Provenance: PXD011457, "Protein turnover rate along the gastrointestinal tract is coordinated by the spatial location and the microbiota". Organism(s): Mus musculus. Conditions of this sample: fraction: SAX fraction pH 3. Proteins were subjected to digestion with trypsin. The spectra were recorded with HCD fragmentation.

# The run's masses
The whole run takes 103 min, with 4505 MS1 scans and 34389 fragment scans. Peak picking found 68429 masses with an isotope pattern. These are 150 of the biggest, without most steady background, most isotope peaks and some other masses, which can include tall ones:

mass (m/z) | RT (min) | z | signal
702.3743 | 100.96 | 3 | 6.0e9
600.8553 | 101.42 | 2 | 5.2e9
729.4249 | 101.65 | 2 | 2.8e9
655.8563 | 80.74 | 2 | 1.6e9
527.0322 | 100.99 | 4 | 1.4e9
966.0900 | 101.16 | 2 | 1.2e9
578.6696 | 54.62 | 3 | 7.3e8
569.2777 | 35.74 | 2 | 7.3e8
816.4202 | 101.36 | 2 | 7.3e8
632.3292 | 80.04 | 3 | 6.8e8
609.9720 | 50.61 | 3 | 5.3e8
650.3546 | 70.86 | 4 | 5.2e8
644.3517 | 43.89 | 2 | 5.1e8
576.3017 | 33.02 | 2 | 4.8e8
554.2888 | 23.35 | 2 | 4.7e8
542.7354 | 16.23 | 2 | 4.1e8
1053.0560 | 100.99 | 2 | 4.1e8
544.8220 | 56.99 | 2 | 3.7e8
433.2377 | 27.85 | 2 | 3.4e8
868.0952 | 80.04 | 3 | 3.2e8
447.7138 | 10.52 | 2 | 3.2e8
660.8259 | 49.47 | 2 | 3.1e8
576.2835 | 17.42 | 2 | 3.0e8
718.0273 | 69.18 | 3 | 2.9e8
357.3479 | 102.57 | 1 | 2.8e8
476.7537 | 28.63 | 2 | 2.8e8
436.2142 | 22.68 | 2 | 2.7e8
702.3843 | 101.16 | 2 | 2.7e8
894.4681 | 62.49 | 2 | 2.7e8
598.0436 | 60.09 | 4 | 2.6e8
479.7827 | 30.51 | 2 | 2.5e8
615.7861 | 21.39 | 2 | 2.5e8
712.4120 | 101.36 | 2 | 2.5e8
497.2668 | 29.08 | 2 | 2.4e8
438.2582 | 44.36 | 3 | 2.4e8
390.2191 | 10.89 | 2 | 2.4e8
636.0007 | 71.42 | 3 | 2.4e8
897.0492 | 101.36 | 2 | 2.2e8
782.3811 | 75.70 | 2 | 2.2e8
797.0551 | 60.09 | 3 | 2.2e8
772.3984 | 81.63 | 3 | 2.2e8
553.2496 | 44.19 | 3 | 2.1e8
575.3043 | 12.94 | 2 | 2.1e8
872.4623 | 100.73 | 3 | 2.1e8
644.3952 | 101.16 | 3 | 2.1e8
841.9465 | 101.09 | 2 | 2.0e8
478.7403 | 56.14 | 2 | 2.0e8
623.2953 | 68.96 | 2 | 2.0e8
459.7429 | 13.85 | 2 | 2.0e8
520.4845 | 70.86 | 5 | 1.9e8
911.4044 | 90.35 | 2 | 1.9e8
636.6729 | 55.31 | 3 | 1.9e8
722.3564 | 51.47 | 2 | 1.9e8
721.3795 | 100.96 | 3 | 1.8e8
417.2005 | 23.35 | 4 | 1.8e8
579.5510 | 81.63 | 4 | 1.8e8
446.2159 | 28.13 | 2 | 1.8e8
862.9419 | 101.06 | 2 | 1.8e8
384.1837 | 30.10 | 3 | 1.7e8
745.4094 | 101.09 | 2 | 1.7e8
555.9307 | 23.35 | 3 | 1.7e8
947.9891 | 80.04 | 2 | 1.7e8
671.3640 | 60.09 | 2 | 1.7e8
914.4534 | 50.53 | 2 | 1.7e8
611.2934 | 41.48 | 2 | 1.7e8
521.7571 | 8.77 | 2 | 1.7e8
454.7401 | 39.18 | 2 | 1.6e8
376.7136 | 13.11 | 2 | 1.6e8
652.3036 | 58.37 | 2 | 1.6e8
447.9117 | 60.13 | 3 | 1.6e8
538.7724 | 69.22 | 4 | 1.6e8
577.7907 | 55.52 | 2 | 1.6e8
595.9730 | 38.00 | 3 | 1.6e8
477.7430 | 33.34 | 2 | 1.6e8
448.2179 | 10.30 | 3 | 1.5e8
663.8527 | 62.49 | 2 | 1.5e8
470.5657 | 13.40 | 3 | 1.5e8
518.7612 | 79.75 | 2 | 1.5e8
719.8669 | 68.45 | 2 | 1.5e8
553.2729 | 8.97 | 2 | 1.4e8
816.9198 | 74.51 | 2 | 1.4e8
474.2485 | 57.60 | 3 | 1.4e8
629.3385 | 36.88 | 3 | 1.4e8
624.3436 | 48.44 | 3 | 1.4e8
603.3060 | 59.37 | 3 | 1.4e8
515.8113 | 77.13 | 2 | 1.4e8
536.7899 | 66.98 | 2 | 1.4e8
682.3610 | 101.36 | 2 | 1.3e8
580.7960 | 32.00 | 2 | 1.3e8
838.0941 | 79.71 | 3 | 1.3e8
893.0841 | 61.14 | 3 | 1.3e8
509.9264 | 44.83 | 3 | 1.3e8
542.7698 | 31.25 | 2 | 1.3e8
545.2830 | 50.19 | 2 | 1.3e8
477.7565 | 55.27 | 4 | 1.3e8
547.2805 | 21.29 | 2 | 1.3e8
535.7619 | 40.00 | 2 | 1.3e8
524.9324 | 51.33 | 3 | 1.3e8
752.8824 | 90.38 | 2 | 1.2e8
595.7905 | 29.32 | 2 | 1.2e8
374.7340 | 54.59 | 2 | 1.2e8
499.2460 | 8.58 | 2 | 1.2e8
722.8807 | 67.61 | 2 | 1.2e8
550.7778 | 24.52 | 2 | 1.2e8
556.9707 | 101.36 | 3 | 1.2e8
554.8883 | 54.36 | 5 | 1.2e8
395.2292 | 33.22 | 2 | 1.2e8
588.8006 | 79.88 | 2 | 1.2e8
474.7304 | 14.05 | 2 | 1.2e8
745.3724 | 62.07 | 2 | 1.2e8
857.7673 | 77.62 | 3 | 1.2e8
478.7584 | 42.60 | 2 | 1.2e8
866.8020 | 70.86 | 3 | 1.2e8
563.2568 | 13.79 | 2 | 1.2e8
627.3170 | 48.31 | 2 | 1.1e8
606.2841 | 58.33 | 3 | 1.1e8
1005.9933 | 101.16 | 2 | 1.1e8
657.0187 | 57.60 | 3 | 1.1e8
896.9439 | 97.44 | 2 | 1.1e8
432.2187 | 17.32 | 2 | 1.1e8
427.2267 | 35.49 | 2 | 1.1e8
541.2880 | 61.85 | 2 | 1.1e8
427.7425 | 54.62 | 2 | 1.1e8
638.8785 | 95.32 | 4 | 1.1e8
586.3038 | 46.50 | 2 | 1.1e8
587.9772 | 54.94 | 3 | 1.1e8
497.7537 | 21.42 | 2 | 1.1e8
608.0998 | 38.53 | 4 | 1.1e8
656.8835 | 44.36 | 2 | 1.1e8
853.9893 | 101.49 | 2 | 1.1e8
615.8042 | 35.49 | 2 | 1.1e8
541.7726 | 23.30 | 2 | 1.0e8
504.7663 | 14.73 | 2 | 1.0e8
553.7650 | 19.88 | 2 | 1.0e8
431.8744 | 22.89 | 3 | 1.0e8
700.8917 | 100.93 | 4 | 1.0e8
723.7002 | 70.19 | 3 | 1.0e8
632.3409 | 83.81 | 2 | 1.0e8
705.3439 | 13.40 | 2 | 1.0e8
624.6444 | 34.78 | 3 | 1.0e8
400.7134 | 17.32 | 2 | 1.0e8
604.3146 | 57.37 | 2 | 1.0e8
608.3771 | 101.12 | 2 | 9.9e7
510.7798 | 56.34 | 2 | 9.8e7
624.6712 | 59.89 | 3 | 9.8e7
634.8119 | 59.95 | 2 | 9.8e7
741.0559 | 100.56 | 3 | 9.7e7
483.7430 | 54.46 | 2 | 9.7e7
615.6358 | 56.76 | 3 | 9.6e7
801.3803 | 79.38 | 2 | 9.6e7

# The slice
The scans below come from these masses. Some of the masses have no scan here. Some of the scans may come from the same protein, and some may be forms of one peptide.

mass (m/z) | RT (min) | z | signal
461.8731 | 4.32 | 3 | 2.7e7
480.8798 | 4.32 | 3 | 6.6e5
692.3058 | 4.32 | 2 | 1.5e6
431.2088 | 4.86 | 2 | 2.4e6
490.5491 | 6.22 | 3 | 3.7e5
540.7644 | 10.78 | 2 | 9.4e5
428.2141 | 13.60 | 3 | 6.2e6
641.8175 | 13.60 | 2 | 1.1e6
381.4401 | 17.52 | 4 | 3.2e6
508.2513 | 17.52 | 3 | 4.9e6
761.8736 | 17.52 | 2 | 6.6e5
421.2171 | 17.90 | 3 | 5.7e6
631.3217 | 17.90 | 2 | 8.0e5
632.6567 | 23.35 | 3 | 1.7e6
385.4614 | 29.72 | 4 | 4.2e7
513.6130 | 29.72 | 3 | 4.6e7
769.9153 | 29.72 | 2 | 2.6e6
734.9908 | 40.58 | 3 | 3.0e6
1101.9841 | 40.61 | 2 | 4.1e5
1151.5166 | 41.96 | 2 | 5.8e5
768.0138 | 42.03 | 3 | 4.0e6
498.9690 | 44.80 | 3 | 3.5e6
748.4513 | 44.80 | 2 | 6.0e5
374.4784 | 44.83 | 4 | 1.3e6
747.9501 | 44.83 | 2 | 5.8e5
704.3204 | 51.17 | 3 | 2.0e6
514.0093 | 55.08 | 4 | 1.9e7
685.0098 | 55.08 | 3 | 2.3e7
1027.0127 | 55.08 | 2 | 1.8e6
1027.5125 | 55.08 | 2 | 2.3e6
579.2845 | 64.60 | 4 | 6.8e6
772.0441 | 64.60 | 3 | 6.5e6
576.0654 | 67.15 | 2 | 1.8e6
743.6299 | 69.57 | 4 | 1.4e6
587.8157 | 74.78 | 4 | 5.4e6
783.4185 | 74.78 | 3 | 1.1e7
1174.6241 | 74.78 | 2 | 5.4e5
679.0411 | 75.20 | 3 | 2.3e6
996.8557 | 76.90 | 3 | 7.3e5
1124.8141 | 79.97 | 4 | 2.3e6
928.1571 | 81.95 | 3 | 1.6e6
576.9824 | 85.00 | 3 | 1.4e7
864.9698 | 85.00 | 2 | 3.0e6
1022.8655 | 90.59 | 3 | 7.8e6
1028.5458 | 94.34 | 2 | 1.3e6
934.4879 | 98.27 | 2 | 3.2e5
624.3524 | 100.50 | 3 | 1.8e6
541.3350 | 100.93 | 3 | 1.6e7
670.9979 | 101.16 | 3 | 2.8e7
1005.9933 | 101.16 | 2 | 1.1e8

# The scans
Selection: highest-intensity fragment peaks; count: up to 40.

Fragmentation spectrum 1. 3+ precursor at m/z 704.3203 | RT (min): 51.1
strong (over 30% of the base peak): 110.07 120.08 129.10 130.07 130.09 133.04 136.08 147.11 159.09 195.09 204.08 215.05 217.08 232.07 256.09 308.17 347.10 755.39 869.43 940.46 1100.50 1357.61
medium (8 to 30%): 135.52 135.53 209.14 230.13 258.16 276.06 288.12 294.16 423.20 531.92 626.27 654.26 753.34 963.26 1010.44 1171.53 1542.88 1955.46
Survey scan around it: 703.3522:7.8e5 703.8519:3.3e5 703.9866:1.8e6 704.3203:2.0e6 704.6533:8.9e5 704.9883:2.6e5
Peptide: AC[Carbamidomethyl]DLGHVWAC[Carbamidomethyl]ANASRMYK picked at isotope +1 - confident
Matched peaks:
- y1 +K, 147.11
- y6, 755.39
- y7 +N, 869.43
- y8 +A, 940.46
- y9 +C[Carbamidomethyl], 1100.50
- y10 +A, 1171.53
- y11 +W, 1357.61
- b2 +AC[Carbamidomethyl], 232.07
- b3 +D, 347.10
- b6 +LGH, 654.26
- b7 +V, 753.34
- b9 +WA, 1010.44
- y1-H2O, 129.10
- y1-NH3, 130.09
- a2, 204.08
- a6, 626.27
- GH internal, 195.09
- C[Carbamidomethyl]D internal, 276.06
- GHV internal, 294.16
- LGH internal, 308.17
- DLGH internal, 423.20
- imm H, 110.07
- imm C(cam), 133.04
- imm Y, 136.08
- imm W, 159.09

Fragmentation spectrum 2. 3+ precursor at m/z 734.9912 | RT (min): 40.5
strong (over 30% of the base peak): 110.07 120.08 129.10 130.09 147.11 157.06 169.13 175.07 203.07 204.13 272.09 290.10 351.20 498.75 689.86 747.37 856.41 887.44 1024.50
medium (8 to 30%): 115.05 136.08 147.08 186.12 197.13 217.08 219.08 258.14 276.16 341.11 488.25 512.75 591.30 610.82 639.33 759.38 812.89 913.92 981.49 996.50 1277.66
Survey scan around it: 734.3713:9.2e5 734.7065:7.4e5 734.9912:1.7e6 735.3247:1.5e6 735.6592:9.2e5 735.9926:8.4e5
Peptide: SDSSDSMDTGAGSIREAGGAFGK - confident
Matched peaks:
- y1 +K, 147.11
- y2 +G, 204.13
- y3 +F, 351.20
- y14, 1277.66
- y14(2+), 639.33
- y15(2+) +T, 689.86
- y16(2+) +D, 747.37
- y17(2+) +M, 812.89
- y18(2+) +S, 856.41
- y19(2+) +D, 913.92
- b2 +SD, 203.07
- b3 +S, 290.10
- y1-H2O, 129.10
- y1-NH3, 130.09
- y2-H2O, 186.12
- b3-H2O, 272.09
- a2, 175.07
- GG internal, 115.05
- DT internal, 217.08
- SM internal, 219.08
- GSI internal, 258.14
- imm F, 120.08

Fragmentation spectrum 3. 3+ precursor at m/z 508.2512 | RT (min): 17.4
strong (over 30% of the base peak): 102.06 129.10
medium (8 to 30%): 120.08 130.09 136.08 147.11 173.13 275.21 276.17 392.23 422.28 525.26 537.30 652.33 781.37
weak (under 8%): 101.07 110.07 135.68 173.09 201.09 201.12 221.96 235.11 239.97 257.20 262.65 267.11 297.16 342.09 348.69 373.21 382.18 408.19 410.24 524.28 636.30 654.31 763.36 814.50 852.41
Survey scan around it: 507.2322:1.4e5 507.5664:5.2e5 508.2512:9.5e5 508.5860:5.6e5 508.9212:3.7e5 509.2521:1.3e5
Peptide: QGKLDEAEDDFKK - confident
Matched peaks:
- y1 +K, 147.11
- y2 +K, 275.21
- y3 +F, 422.28
- y4 +D, 537.30
- y5 +D, 652.33
- y6 +E, 781.37
- y7 +A, 852.41
- y1-H2O, 129.10
- y1-NH3, 130.09
- y2-H2O, 257.20
- y6-H2O, 763.36
- y6-H2O(2+), 382.18
- b3-NH3, 297.16
- b4-NH3, 410.24
- b5-H2O, 524.28
- b5-NH3, 525.26
- b5-H2O(2+), 262.65
- b6-NH3, 654.31
- a1, 101.07
- EA-CO internal, 173.09
- EA internal, 201.09
- FK internal, 276.17
- imm E, 102.06
- imm F, 120.08

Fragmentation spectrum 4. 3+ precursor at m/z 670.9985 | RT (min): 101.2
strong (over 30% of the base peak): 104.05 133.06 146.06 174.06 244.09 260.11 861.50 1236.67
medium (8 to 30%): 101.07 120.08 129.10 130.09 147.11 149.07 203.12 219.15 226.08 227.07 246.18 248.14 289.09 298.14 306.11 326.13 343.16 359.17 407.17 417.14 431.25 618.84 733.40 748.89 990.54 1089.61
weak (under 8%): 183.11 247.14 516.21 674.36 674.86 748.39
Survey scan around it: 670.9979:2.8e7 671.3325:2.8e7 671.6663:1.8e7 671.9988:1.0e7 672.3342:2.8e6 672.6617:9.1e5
Peptide: [Acetyl]-MDQVMQFVEPSRQFVK - confident
Matched peaks:
- y1 +K, 147.11
- y2 +V, 246.18
- y7, 861.50
- y7(2+), 431.25
- y8 +E, 990.54
- y9 +V, 1089.61
- y10 +F, 1236.67
- y10(2+), 618.84
- y12(2+) +MQ, 748.39
- b1 +[Acetyl]-M, 174.06
- b2 +D, 289.09
- b3 +Q, 417.14
- b4 +V, 516.21
- y1-H2O, 129.10
- y1-NH3, 130.09
- y11-NH3(2+), 674.36
- a1, 146.06
- FV-CO internal, 219.15
- DQ internal, 244.09
- FV internal, 247.14
- MQ internal, 260.11
- DQV internal, 343.16
- QVM internal, 359.17
- MQF internal, 407.17
- imm Q, 101.07
- imm M, 104.05
- imm F, 120.08
- y11-NH3(2+) iso1, 674.86
- y12(2+) iso1, 748.89

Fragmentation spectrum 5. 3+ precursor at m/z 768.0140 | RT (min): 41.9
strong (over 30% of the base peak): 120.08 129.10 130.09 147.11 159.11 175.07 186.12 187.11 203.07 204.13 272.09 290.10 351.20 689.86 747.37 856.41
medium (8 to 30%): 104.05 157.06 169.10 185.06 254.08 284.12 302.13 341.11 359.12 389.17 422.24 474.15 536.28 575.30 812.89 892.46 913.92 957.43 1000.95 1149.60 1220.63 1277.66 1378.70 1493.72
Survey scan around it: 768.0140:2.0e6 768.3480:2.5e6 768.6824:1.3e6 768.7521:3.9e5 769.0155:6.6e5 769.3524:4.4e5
Compared with scan 2, this peptide measures about 99.07 Da heavier. Shared peaks include scan 2's y2, y3, y14, y15(2+), y16(2+), y17(2+), y18(2+) and y19(2+). Shifted by that mass: that scan's b2 to 302.13 (b3 here), b3 to 389.17 (b4 here).
Peptide: VSDSSDSMDTGAGSIREAGGAFGK - confident
Matched peaks:
- y1 +K, 147.11
- y2 +G, 204.13
- y3 +F, 351.20
- y4 +A, 422.24
- y6 +GG, 536.28
- y9 +REA, 892.46
- y12 +GSI, 1149.60
- y12(2+), 575.30
- y13 +A, 1220.63
- y14 +G, 1277.66
- y15 +T, 1378.70
- y15(2+), 689.86
- y16 +D, 1493.72
- y16(2+), 747.37
- y17(2+) +M, 812.89
- y18(2+) +S, 856.41
- y19(2+) +D, 913.92
- y20(2+) +S, 957.43
- y21(2+) +S, 1000.95
- b2 +VS, 187.11
- b3 +D, 302.13
- b4 +S, 389.17
- y1-H2O, 129.10
- y1-NH3, 130.09
- y2-H2O, 186.12
- b2-H2O, 169.10
- b3-H2O, 284.12
- a2, 159.11
- SS-H2O internal, 157.06
- SS internal, 175.07
- SD-H2O internal, 185.06
- SD internal, 203.07
- SDS-H2O internal, 272.09
- SDS internal, 290.10
- imm M, 104.05
- imm F, 120.08

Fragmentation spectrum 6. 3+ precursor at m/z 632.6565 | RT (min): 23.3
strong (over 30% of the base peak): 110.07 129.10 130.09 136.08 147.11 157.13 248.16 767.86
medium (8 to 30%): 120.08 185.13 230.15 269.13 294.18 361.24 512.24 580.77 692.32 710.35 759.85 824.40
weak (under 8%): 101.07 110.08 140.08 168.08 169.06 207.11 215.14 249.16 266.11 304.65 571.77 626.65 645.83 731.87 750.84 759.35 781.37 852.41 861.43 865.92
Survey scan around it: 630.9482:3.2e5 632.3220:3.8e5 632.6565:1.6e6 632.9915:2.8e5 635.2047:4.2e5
Peptide: ERAHNFERHIEDLTK picked at isotope +1 - probable
Matched peaks:
- y1 +K, 147.11
- y2 +T, 248.16
- y3 +L, 361.24
- b5(2+), 304.65
- b10(2+), 645.83
- b11(2+) +E, 710.35
- b12(2+) +D, 767.86
- b13(2+) +L, 824.40
- y1-H2O, 129.10
- y1-NH3, 130.09
- y2-H2O, 230.15
- b2-NH3, 269.13
- b8-NH3(2+), 512.24
- b9-NH3(2+), 580.77
- b12-NH3(2+), 759.35
- b14-H2O(2+), 865.92
- prec-NH3(3+), 626.65
- LT internal, 215.14
- imm H, 110.07
- imm F, 120.08
- b12-NH3(2+) iso1, 759.85

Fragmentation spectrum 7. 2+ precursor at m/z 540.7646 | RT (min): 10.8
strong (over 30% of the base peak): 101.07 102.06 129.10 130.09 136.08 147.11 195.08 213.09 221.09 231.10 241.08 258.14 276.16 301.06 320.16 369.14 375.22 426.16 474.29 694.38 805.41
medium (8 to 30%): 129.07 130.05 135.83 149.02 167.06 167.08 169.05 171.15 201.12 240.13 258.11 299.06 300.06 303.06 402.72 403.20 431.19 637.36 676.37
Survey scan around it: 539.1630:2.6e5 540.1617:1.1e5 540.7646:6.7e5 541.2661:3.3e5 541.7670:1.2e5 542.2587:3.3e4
Peptide: EEQGYVVEK - confident
Matched peaks:
- y1 +K, 147.11
- y2 +E, 276.16
- y3 +V, 375.22
- y4 +V, 474.29
- y5 +Y, 637.36
- y6 +G, 694.38
- y1-H2O, 129.10
- y1-NH3, 130.09
- y2-H2O, 258.14
- y6-H2O, 676.37
- y7-NH3, 805.41
- y7-H2O(2+), 402.72
- b2-H2O, 241.08
- b3-H2O, 369.14
- b4-H2O, 426.16
- a1, 102.06
- a2, 231.10
- GY internal, 221.09
- EQ internal, 258.11
- GYV internal, 320.16
- imm Q, 101.07
- imm Y, 136.08

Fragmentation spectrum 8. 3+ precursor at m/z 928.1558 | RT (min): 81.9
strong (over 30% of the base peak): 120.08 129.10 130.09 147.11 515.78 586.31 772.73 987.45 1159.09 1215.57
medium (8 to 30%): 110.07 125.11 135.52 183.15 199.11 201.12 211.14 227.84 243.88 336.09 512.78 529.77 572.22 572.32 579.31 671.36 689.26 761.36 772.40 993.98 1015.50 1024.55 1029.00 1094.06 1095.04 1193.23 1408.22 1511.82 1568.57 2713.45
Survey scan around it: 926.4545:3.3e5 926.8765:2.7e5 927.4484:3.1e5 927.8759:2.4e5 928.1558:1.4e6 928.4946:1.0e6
Peptide: LPLTRSQNNFVAILDLPEGEHQYK - probable
Matched peaks:
- y1 +K, 147.11
- y6, 761.36
- y8 +PE, 987.45
- y10 +DL, 1215.57
- b2 +LP, 211.14
- b9, 1024.55
- b9(2+), 512.78
- b10(2+) +F, 586.31
- b12(2+) +VA, 671.36
- y1-H2O, 129.10
- y1-NH3, 130.09
- a2, 183.15
- imm H, 110.07
- imm F, 120.08

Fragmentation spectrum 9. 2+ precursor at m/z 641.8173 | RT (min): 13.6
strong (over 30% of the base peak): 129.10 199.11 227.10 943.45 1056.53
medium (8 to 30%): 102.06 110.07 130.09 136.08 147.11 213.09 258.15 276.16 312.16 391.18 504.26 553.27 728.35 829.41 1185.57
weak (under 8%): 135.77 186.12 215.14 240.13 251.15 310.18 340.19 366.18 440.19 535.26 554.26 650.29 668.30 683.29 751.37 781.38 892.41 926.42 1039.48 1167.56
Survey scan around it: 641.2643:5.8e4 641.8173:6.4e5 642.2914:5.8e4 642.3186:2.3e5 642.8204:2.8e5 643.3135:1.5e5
Peptide: PEINTSHLDEK - confident
Matched peaks:
- y1 +K, 147.11
- y2 +E, 276.16
- y3 +D, 391.18
- y4 +L, 504.26
- y6 +SH, 728.35
- y7 +T, 829.41
- y8 +N, 943.45
- y9 +I, 1056.53
- y10 +E, 1185.57
- b2 +PE, 227.10
- b3 +I, 340.19
- y1-H2O, 129.10
- y1-NH3, 130.09
- y2-H2O, 258.15
- y5-H2O(2+), 312.16
- y8-NH3, 926.42
- y10-H2O, 1167.56
- a2, 199.11
- HL internal, 251.15
- HLD internal, 366.18
- NTSH internal, 440.19
- imm E, 102.06
- imm H, 110.07

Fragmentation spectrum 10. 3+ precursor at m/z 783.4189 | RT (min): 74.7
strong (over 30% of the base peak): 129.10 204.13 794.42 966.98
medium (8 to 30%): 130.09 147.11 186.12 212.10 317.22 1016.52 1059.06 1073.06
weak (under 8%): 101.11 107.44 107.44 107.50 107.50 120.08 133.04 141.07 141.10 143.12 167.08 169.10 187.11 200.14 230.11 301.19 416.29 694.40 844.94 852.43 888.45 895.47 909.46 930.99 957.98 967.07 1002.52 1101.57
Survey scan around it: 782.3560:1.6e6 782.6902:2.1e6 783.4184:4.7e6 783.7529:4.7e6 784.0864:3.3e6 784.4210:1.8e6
Peptide: GTAVAIC[Carbamidomethyl]RRLGIFGDTEDVLGK - probable
Matched peaks:
- y1 +K, 147.11
- y2 +G, 204.13
- y3 +L, 317.22
- y4 +V, 416.29
- b3 +GTA, 230.11
- b15(2+), 794.42
- b16(2+) +T, 844.94
- b17(2+) +E, 909.46
- b18(2+) +D, 966.98
- b19(2+) +V, 1016.52
- b20(2+) +L, 1073.06
- b21(2+) +G, 1101.57
- y1-H2O, 129.10
- y1-NH3, 130.09
- y2-H2O, 186.12
- y2-NH3, 187.11
- b2-H2O, 141.07
- b3-H2O, 212.10
- b18-H2O(2+), 957.98
- imm K, 101.11
- imm F, 120.08
- imm C(cam), 133.04

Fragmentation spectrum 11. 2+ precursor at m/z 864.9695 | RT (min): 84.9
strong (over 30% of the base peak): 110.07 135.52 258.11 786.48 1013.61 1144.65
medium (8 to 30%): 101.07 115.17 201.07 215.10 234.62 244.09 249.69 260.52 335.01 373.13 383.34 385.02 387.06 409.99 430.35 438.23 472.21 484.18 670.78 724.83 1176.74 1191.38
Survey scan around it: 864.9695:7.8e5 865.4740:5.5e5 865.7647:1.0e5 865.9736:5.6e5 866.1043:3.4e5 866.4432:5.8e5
Peptide: VDQEIMNIIQERLK - probable
Matched peaks:
- y6, 786.48
- y8 +NI, 1013.61
- y9 +M, 1144.65
- b2 +VD, 215.10
- b4 +QE, 472.21
- DQE internal, 373.13
- imm Q, 101.07

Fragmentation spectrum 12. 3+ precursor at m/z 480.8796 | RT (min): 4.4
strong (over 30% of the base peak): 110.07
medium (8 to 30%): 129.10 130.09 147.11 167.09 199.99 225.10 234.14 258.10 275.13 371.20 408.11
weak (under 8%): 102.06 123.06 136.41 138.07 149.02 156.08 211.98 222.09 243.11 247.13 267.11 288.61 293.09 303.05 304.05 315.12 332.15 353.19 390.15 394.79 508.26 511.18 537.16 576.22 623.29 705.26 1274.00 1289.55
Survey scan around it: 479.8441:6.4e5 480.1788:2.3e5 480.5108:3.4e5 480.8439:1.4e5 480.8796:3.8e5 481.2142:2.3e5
Peptide: HHED[Carbamidomethyl]EIDHHSK - possible / HHE[Carbamidomethyl]DEIDHHSK - unlikely / HH[Carbamidomethyl]EDEIDHHSK - unlikely
Matched peaks, assuming the first:
- y1 +K, 147.11
- y2 +S, 234.14
- y3 +H, 371.20
- y4 +H, 508.26
- y5 +D, 623.29
- b2 +HH, 275.13
- b2(2+), 138.07
- b4 +ED[Carbamidomethyl], 576.22
- b4(2+), 288.61
- b5 +E, 705.26
- y1-H2O, 129.10
- y1-NH3, 130.09
- y3-H2O, 353.19
- a2, 247.13
- HS internal, 225.10
- HE internal, 267.11
- DHH internal, 390.15
- imm E, 102.06
- imm H, 110.07

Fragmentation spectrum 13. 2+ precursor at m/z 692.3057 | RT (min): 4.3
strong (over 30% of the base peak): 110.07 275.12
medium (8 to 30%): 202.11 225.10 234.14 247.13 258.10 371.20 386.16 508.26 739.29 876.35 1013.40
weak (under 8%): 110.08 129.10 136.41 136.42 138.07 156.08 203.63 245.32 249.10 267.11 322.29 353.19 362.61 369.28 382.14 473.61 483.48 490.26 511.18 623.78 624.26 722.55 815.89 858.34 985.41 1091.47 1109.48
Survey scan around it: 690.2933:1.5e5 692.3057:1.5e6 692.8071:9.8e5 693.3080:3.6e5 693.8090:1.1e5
Peptide: HHEDEIDHHSK - confident
Matched peaks:
- y2 +SK, 234.14
- y3 +H, 371.20
- y4 +H, 508.26
- y9, 1109.48
- y10(2+) +H, 623.78
- b2 +HH, 275.12
- b7, 876.35
- b8 +H, 1013.40
- y1-H2O, 129.10
- y3-H2O, 353.19
- y4-H2O, 490.26
- y9-H2O, 1091.47
- b3-H2O, 386.16
- b7-H2O, 858.34
- a2, 247.13
- a8, 985.41
- HS internal, 225.10
- HE-H2O internal, 249.10
- HE internal, 267.11
- HED internal, 382.14
- HEDE internal, 511.18
- imm H, 110.07

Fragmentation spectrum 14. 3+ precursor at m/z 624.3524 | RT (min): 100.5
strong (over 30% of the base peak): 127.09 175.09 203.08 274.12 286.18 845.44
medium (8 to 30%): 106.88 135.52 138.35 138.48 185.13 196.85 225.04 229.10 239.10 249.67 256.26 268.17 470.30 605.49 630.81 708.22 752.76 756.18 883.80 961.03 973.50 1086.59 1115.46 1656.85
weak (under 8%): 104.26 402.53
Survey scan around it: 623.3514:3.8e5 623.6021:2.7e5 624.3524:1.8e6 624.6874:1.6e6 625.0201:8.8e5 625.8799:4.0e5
Peptide: AMALLTALLQGASPTERK - probable
Matched peaks:
- y8, 845.44
- y9 +Q, 973.50
- y10 +L, 1086.59
- b2 +AM, 203.08
- b3 +A, 274.12
- a2, 175.09
- LTA-H2O internal, 268.17
- LTA internal, 286.18

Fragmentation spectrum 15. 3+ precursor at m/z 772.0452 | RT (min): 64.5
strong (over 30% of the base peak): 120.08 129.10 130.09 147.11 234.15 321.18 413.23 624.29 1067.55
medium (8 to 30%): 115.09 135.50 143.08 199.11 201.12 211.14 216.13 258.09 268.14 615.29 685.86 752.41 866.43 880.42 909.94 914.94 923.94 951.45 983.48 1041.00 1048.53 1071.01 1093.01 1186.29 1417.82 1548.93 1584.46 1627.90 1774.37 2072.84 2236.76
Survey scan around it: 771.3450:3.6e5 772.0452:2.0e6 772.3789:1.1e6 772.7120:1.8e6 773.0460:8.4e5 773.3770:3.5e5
Peptide: GAAGRPLELSDFRMEESFSSK - probable
Matched peaks:
- y1 +K, 147.11
- y2 +S, 234.15
- y3 +S, 321.18
- y10(2+), 624.29
- y16(2+), 951.45
- b5, 413.23
- b8 +PLE, 752.41
- b11 +LSD, 1067.55
- b13(2+) +FR, 685.86
- b16(2+) +MEE, 880.42
- b17(2+) +S, 923.94
- b19(2+) +FS, 1041.00
- y1-H2O, 129.10
- y1-NH3, 130.09
- y2-H2O, 216.13
- y10-H2O(2+), 615.29
- b17-H2O(2+), 914.94
- AA-CO internal, 115.09
- AA internal, 143.08
- LS internal, 201.12
- PL internal, 211.14
- imm F, 120.08

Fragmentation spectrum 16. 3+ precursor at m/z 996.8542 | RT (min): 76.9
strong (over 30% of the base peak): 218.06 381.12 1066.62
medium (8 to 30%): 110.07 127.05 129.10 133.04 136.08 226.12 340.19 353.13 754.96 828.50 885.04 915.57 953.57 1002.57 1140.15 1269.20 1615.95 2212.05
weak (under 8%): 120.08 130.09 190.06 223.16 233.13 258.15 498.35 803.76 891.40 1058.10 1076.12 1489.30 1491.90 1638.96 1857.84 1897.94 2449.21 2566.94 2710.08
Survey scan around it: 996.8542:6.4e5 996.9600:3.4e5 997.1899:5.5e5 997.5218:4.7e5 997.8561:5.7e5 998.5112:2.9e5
Peptide: C[Carbamidomethyl]GYAGSNFPEHIFPALVGRPIIRSTTK - probable
Matched peaks:
- y8, 915.57
- y14(2+), 754.96
- y15(2+) +F, 828.50
- y16(2+) +I, 885.04
- y17(2+) +H, 953.57
- y19(2+) +PE, 1066.62
- y20(2+) +F, 1140.15
- y23(2+) +GSN, 1269.20
- b2 +C[Carbamidomethyl]G, 218.06
- b3 +Y, 381.12
- y1-H2O, 129.10
- y1-NH3, 130.09
- y14-NH3, 1491.90
- y15-NH3, 1638.96
- y19-NH3(2+), 1058.10
- a1, 133.04
- a2, 190.06
- a3, 353.13
- imm H, 110.07
- imm F, 120.08
- imm Y, 136.08

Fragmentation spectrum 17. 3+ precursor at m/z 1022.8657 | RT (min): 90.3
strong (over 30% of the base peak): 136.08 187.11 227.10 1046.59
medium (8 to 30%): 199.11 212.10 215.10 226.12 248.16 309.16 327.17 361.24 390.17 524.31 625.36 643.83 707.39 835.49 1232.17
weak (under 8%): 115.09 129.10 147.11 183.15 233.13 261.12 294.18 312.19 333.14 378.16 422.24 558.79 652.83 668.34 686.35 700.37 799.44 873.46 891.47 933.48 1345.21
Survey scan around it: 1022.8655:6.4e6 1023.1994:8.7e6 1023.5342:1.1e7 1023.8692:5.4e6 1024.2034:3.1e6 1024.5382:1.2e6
Peptide: DVYPEPPSRTPAPSPQTSLPNPITYLTK - probable
Matched peaks:
- y1 +K, 147.11
- y2 +T, 248.16
- y3 +L, 361.24
- y4 +Y, 524.31
- y5 +T, 625.36
- y7 +PI, 835.49
- y9 +PN, 1046.59
- y23(2+), 1232.17
- y25(2+) +PE, 1345.21
- b2 +DV, 215.10
- b3 +Y, 378.16
- y1-H2O, 129.10
- a2, 187.11
- TP internal, 199.11
- PN internal, 212.10
- PQ internal, 226.12
- PE internal, 227.10
- YP-CO internal, 233.13
- YP internal, 261.12
- PIT-H2O internal, 294.18
- PNP internal, 309.16
- PIT internal, 312.19
- PQT internal, 327.17
- YPE internal, 390.17
- LPNP internal, 422.24
- PNPITY internal, 686.35
- imm Y, 136.08

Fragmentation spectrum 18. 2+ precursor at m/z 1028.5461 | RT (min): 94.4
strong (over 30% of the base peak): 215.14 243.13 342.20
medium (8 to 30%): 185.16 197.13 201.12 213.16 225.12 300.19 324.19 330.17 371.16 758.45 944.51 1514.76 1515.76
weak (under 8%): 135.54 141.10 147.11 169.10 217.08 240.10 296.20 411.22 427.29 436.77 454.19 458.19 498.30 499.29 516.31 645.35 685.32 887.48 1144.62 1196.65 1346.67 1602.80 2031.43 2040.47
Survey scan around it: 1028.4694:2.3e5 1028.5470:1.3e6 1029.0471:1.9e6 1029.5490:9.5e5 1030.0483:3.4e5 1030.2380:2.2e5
Peptide: EIVISPASDTVGELEQQLK - confident
Matched peaks:
- y1 +K, 147.11
- y4 +QQL, 516.31
- y5 +E, 645.35
- y6 +L, 758.45
- y7 +E, 887.48
- y8 +G, 944.51
- y10 +TV, 1144.62
- y12 +SD, 1346.67
- y14 +PA, 1514.76
- b2 +EI, 243.13
- b3 +V, 342.20
- y4-H2O, 498.30
- y4-NH3, 499.29
- b2-H2O, 225.12
- b3-H2O, 324.19
- a2, 215.14
- PA-CO internal, 141.10
- PA internal, 169.10
- IV-CO internal, 185.16
- IS internal, 201.12
- IV internal, 213.16
- DT internal, 217.08
- VIS internal, 300.19
- PASD internal, 371.16
- y14 iso1, 1515.76

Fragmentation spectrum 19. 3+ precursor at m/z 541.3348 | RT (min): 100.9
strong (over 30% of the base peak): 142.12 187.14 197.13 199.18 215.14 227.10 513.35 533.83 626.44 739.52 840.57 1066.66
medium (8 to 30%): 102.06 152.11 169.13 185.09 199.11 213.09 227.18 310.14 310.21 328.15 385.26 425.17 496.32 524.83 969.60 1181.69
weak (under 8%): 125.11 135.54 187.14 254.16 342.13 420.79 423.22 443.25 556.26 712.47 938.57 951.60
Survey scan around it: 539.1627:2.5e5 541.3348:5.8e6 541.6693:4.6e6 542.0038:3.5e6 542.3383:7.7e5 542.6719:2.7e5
Peptide: LTLIDPETLLPRLK - confident
Matched peaks:
- y4, 513.35
- y5 +L, 626.44
- y6 +L, 739.52
- y7 +T, 840.57
- y7(2+), 420.79
- y8 +E, 969.60
- y9 +P, 1066.66
- y9(2+), 533.83
- y10 +D, 1181.69
- b2 +LT, 215.14
- y4-NH3, 496.32
- y8-H2O, 951.60
- y9-H2O(2+), 524.83
- b2-H2O, 197.13
- b3-H2O, 310.21
- a2, 187.14
- DP-CO internal, 185.09
- PE-CO internal, 199.11
- LI-CO internal, 199.18
- DP internal, 213.09
- PE internal, 227.10
- LI internal, 227.18
- PR internal, 254.16
- PET-H2O internal, 310.14
- PET internal, 328.15
- DPE internal, 342.13
- TLID internal, 443.25
- imm E, 102.06

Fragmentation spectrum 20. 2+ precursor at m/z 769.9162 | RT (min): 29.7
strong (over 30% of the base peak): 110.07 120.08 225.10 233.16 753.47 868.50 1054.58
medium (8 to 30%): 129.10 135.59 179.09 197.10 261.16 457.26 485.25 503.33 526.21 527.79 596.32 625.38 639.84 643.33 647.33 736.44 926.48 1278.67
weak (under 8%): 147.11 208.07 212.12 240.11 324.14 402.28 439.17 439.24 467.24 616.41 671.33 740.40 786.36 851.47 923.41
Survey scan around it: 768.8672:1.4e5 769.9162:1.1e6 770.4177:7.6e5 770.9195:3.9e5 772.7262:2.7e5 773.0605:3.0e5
Peptide: FLSHWDHITRVK - confident
Matched peaks:
- y1 +K, 147.11
- y3 +RV, 402.28
- y4 +T, 503.33
- y5 +I, 616.41
- y6 +H, 753.47
- y7 +D, 868.50
- y8 +W, 1054.58
- y8(2+), 527.79
- y9(2+) +H, 596.32
- y10 +S, 1278.67
- y10(2+), 639.84
- b2 +FL, 261.16
- b4 +SH, 485.25
- b5 +W, 671.33
- b6 +D, 786.36
- b7 +H, 923.41
- b10(2+) +ITR, 647.33
- y1-H2O, 129.10
- y6-NH3, 736.44
- y7-NH3, 851.47
- b4-H2O, 467.24
- a2, 233.16
- a4, 457.26
- a5, 643.33
- SH-CO internal, 197.10
- SH internal, 225.10
- HW internal, 324.14
- HWD internal, 439.17
- SHWD internal, 526.21
- imm H, 110.07
- imm F, 120.08

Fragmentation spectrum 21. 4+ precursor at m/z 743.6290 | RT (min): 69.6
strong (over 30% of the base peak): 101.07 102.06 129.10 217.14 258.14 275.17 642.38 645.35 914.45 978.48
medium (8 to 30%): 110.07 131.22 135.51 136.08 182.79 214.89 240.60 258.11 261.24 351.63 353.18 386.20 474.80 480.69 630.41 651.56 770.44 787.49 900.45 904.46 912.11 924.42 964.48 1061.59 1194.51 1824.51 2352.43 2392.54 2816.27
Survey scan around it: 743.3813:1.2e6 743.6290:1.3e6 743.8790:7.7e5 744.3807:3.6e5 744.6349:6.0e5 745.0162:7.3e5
Peptide: MLRLQQEGTENERIEQLQEQLEQK picked at isotope +1 - probable
Matched peaks:
- y2 +QK, 275.17
- y5 +QLE, 645.35
- b5, 642.38
- b6 +Q, 770.44
- b15(2+), 914.45
- b16(2+) +Q, 978.48
- y1-H2O, 129.10
- y2-NH3, 258.14
- y3-H2O, 386.20
- a2, 217.14
- imm Q, 101.07
- imm E, 102.06

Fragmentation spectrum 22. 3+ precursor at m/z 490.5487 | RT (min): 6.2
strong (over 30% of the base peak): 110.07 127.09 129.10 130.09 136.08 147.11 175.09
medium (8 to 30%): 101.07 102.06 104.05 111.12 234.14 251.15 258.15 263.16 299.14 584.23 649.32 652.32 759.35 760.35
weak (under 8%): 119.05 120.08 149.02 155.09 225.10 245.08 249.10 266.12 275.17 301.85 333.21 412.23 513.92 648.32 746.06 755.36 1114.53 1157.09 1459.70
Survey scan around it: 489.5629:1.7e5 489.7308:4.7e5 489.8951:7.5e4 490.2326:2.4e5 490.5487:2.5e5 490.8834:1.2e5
Peptide: TSHEEMDDLHQK - confident
Matched peaks:
- y1 +K, 147.11
- y2 +Q, 275.17
- y3 +H, 412.23
- y4(2+) +L, 263.16
- y6 +DD, 755.36
- b5, 584.23
- y1-H2O, 129.10
- y1-NH3, 130.09
- y2-NH3, 258.15
- imm Q, 101.07
- imm E, 102.06
- imm M, 104.05
- imm H, 110.07

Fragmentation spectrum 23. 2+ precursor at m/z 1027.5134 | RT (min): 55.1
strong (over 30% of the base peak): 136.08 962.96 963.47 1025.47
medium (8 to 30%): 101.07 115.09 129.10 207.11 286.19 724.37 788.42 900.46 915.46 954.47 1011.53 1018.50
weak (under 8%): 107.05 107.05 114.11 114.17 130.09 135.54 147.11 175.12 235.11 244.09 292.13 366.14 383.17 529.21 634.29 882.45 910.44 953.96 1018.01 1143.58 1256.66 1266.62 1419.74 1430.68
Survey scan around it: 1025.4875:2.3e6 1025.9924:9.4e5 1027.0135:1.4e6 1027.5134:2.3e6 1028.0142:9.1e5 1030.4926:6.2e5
Peptide: AYQDRYLDLGAYYSARK picked at isotope +1 - confident
Matched peaks:
- y1 +K, 147.11
- y8, 915.46
- y10 +DL, 1143.58
- y11 +L, 1256.66
- y12 +Y, 1419.74
- y13(2+) +R, 788.42
- b2 +AY, 235.11
- b5 +QDR, 634.29
- b7 +YL, 910.44
- b8 +D, 1025.47
- b11 +LGA, 1266.62
- b16(2+), 953.96
- y1-H2O, 129.10
- y1-NH3, 130.09
- y2-NH3, 286.19
- y9-NH3, 1011.53
- a2, 207.11
- a7, 882.45
- prec-H2O(2+), 1018.01
- prec-NH3(2+), 1018.50
- QD internal, 244.09
- YQ internal, 292.13
- imm Q, 101.07
- imm Y, 136.08
- b16(2+) iso1, 954.47

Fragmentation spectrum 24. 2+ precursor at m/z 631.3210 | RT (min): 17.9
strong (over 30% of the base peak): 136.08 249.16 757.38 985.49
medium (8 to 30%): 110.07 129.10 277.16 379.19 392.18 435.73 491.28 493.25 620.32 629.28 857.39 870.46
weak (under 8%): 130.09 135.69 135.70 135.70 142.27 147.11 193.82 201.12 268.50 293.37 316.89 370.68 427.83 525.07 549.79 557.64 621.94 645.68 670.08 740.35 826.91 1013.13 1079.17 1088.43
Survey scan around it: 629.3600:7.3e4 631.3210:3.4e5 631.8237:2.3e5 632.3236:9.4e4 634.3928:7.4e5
Peptide: YLDIHERMGK - confident
Matched peaks:
- y1 +K, 147.11
- y4 +RMG, 491.28
- y5 +E, 620.32
- y6 +H, 757.38
- y6(2+), 379.19
- y7 +I, 870.46
- y7(2+), 435.73
- y8 +D, 985.49
- y8(2+), 493.25
- y9(2+) +L, 549.79
- b2 +YL, 277.16
- b3 +D, 392.18
- y1-H2O, 129.10
- y1-NH3, 130.09
- y6-NH3, 740.35
- y6-NH3(2+), 370.68
- a2, 249.16
- imm H, 110.07
- imm Y, 136.08

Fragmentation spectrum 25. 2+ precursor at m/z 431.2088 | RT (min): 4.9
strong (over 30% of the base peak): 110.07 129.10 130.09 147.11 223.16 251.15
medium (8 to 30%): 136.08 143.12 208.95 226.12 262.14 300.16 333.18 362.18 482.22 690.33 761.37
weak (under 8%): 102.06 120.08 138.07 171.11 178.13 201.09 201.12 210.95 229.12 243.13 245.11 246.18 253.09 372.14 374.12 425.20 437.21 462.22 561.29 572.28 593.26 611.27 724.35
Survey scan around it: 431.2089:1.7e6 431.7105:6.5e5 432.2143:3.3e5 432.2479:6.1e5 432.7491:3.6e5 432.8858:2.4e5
Peptide: HLEGYDK - confident
Matched peaks:
- y1 +K, 147.11
- y2 +D, 262.14
- y3 +Y, 425.20
- y4 +G, 482.22
- y5 +E, 611.27
- y6 +L, 724.35
- b2 +HL, 251.15
- b4 +EG, 437.21
- y1-H2O, 129.10
- y1-NH3, 130.09
- y2-NH3, 245.11
- y5-H2O, 593.26
- b3-H2O, 362.18
- a2, 223.16
- LE internal, 243.13
- LEG internal, 300.16
- imm E, 102.06
- imm H, 110.07
- imm Y, 136.08

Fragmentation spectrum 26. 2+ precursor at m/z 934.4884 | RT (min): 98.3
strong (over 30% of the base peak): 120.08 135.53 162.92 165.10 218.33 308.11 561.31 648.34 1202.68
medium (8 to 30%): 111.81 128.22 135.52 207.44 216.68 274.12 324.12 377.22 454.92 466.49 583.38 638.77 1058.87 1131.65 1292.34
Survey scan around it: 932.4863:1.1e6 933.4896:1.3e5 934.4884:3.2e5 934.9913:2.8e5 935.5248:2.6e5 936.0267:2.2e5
Peptide: FC[Carbamidomethyl]GSTIAGLSLLSPSVMK - probable
Matched peaks:
- y3 +VMK, 377.22
- y5 +PS, 561.31
- y6 +S, 648.34
- y11, 1131.65
- y12 +A, 1202.68
- b2 +FC[Carbamidomethyl], 308.11
- imm F, 120.08

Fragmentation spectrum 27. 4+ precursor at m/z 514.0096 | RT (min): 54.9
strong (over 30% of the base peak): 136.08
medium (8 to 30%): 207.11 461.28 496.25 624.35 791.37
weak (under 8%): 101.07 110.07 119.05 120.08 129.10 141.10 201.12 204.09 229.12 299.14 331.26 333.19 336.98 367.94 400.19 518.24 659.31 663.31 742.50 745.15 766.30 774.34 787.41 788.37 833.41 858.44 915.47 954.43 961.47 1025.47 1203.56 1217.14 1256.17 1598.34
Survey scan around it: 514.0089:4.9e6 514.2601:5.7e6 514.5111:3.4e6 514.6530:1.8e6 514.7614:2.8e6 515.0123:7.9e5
Peptide: AYQDRYLDLGAYYSARK - probable
Matched peaks:
- y4, 461.28
- y5 +Y, 624.35
- y6 +Y, 787.41
- y7 +A, 858.44
- y8 +G, 915.47
- y16(4+), 496.25
- b8, 1025.47
- y1-H2O, 129.10
- b13-NH3(2+), 788.37
- a2, 207.11
- LD-CO internal, 201.12
- LD internal, 229.12
- QDR internal, 400.19
- imm Q, 101.07
- imm Y, 136.08

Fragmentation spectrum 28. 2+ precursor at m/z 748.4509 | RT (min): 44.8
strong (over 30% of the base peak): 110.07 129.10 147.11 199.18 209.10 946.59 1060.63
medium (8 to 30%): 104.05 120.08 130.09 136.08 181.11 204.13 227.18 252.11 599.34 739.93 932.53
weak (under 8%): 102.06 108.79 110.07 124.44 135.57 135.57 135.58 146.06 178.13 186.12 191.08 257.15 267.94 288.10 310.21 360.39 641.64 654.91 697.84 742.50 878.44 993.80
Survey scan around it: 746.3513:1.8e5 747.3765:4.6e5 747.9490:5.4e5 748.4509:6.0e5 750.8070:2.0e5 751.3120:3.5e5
Peptide: ILAHNGFVGRLIGK picked at isotope +1 - confident
Matched peaks:
- y1 +K, 147.11
- y2 +G, 204.13
- y7, 742.50
- y9 +GF, 946.59
- y10 +N, 1060.63
- y11(2+) +H, 599.34
- b2 +IL, 227.18
- y1-H2O, 129.10
- y1-NH3, 130.09
- y2-H2O, 186.12
- a2, 199.18
- AH-CO internal, 181.11
- AH internal, 209.10
- HN internal, 252.11
- imm H, 110.07
- imm F, 120.08

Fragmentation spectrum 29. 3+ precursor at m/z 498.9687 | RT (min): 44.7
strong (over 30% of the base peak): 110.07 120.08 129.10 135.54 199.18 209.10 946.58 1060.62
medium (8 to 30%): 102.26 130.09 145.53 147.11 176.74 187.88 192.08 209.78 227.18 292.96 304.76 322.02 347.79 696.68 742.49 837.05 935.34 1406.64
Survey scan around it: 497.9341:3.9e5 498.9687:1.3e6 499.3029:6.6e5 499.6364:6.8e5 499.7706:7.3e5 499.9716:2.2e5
Peptide: ILAHNGFVGRLIGK - probable
Matched peaks:
- y1 +K, 147.11
- y7, 742.49
- y9 +GF, 946.58
- y10 +N, 1060.62
- b2 +IL, 227.18
- y1-H2O, 129.10
- y1-NH3, 130.09
- a2, 199.18
- AH internal, 209.10
- imm H, 110.07
- imm F, 120.08

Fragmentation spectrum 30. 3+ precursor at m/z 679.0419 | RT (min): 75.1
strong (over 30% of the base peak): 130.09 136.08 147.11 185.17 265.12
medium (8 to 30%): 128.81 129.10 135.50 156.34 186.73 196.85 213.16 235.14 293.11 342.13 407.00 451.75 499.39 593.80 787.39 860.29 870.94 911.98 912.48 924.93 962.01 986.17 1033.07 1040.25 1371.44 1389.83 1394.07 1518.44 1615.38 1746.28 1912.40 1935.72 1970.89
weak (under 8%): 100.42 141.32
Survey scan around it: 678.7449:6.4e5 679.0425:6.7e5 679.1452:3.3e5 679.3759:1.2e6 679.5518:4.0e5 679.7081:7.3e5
Peptide: none found

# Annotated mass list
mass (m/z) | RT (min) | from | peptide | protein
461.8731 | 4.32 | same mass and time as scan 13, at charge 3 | HHEDEIDHHSK | Atp5if1
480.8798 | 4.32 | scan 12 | HHED[Carbamidomethyl]EIDHHSK (only a guess) | Atp5if1, if the peptide is right
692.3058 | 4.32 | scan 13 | HHEDEIDHHSK | Atp5if1
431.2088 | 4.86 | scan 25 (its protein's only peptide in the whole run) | HLEGYDK | Utp15 (rests on one peptide)
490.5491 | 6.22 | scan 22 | TSHEEMDDLHQK | Gcc2
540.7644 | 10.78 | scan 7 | EEQGYVVEK | Gcc2
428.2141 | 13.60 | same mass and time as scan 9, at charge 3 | PEINTSHLDEK | Idi1
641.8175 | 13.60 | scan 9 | PEINTSHLDEK | Idi1
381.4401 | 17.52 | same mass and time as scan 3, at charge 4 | QGKLDEAEDDFKK | Dnajc3
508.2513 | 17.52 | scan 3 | QGKLDEAEDDFKK | Dnajc3
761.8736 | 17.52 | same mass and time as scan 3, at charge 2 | QGKLDEAEDDFKK | Dnajc3
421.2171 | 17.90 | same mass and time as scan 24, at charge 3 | YLDIHERMGK | Timm10
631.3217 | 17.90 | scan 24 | YLDIHERMGK | Timm10
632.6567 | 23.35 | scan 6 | ERAHNFERHIEDLTK picked at isotope +1 | Gcc2
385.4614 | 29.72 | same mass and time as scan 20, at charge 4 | FLSHWDHITRVK | Echs1
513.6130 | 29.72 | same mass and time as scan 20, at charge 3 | FLSHWDHITRVK | Echs1
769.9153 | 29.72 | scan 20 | FLSHWDHITRVK | Echs1
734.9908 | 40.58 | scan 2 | SDSSDSMDTGAGSIREAGGAFGK | Atp5if1
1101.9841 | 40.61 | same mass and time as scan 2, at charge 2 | SDSSDSMDTGAGSIREAGGAFGK | Atp5if1
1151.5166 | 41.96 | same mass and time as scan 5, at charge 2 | VSDSSDSMDTGAGSIREAGGAFGK | Atp5if1
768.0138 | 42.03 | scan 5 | VSDSSDSMDTGAGSIREAGGAFGK | Atp5if1
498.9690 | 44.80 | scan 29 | ILAHNGFVGRLIGK | Igf2bp2
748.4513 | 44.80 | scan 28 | ILAHNGFVGRLIGK picked at isotope +1 | Igf2bp2
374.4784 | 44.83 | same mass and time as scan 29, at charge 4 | ILAHNGFVGRLIGK | Igf2bp2
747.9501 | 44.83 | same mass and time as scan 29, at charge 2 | ILAHNGFVGRLIGK | Igf2bp2
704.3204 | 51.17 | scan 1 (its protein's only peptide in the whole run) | AC[Carbamidomethyl]DLGHVWAC[Carbamidomethyl]ANASRMYK picked at isotope +1 | Coa7 (rests on one peptide)
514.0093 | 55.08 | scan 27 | AYQDRYLDLGAYYSARK | Ndufb10
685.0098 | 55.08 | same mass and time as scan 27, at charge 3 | AYQDRYLDLGAYYSARK | Ndufb10
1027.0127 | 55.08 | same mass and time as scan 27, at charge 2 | AYQDRYLDLGAYYSARK | Ndufb10
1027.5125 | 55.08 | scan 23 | AYQDRYLDLGAYYSARK picked at isotope +1 | Ndufb10
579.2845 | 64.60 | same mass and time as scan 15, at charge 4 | GAAGRPLELSDFRMEESFSSK | Tmpo
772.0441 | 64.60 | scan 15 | GAAGRPLELSDFRMEESFSSK | Tmpo
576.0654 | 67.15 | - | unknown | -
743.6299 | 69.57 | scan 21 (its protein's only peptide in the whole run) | MLRLQQEGTENERIEQLQEQLEQK picked at isotope +1 | Hook1 (rests on one peptide)
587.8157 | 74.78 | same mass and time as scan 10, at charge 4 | GTAVAIC[Carbamidomethyl]RRLGIFGDTEDVLGK | Atp2a3
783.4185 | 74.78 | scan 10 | GTAVAIC[Carbamidomethyl]RRLGIFGDTEDVLGK | Atp2a3
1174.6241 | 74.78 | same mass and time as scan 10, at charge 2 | GTAVAIC[Carbamidomethyl]RRLGIFGDTEDVLGK | Atp2a3
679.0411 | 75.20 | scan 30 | unknown | -
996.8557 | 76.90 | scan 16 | C[Carbamidomethyl]GYAGSNFPEHIFPALVGRPIIRSTTK | Actr2
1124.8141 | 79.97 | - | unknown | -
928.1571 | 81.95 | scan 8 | LPLTRSQNNFVAILDLPEGEHQYK | Prkab1
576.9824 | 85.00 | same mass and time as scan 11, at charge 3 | VDQEIMNIIQERLK | Ndufb10
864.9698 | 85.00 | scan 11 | VDQEIMNIIQERLK | Ndufb10
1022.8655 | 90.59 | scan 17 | DVYPEPPSRTPAPSPQTSLPNPITYLTK | Ndufb10
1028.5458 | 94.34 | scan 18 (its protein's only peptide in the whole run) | EIVISPASDTVGELEQQLK | Hook1 (rests on one peptide)
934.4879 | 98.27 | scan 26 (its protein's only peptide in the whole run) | FC[Carbamidomethyl]GSTIAGLSLLSPSVMK | Alkbh7 (rests on one peptide)
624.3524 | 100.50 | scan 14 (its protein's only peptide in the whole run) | AMALLTALLQGASPTERK | Elmo3 (rests on one peptide)
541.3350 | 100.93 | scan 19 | LTLIDPETLLPRLK | Cand1
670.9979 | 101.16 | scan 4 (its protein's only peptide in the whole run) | [Acetyl]-MDQVMQFVEPSRQFVK | Sec61g (rests on one peptide)
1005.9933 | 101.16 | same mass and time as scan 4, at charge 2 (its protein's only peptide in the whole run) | [Acetyl]-MDQVMQFVEPSRQFVK | Sec61g (rests on one peptide)

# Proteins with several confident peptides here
- Scans 2, 5 and 13: 3 peptides of ATPase inhibitor, mitochondrial (Atp5if1, O35143). These scans cover residues 26-49 and 73-83 of its 106 residues. Scan 12 may belong here too.
- Scans 6, 7 and 22: 3 peptides of GRIP and coiled-coil domain-containing protein 2 (Gcc2, Q8CHG3). These scans cover residues 390-398, 600-611 and 1030-1044 of its 1680 residues.
- Scans 11, 17, 23 and 27: 3 peptides of NADH dehydrogenase [ubiquinone] 1 beta subcomplex subunit 10 (Ndufb10, Q9DCS9). These scans cover residues 8-35, 98-111 and 138-154 of its 176 residues.
- Scans 18 and 21: 2 peptides of Protein Hook homolog 1 (Hook1, Q8BIL5). These scans cover residues 163-181 and 476-499 of its 728 residues.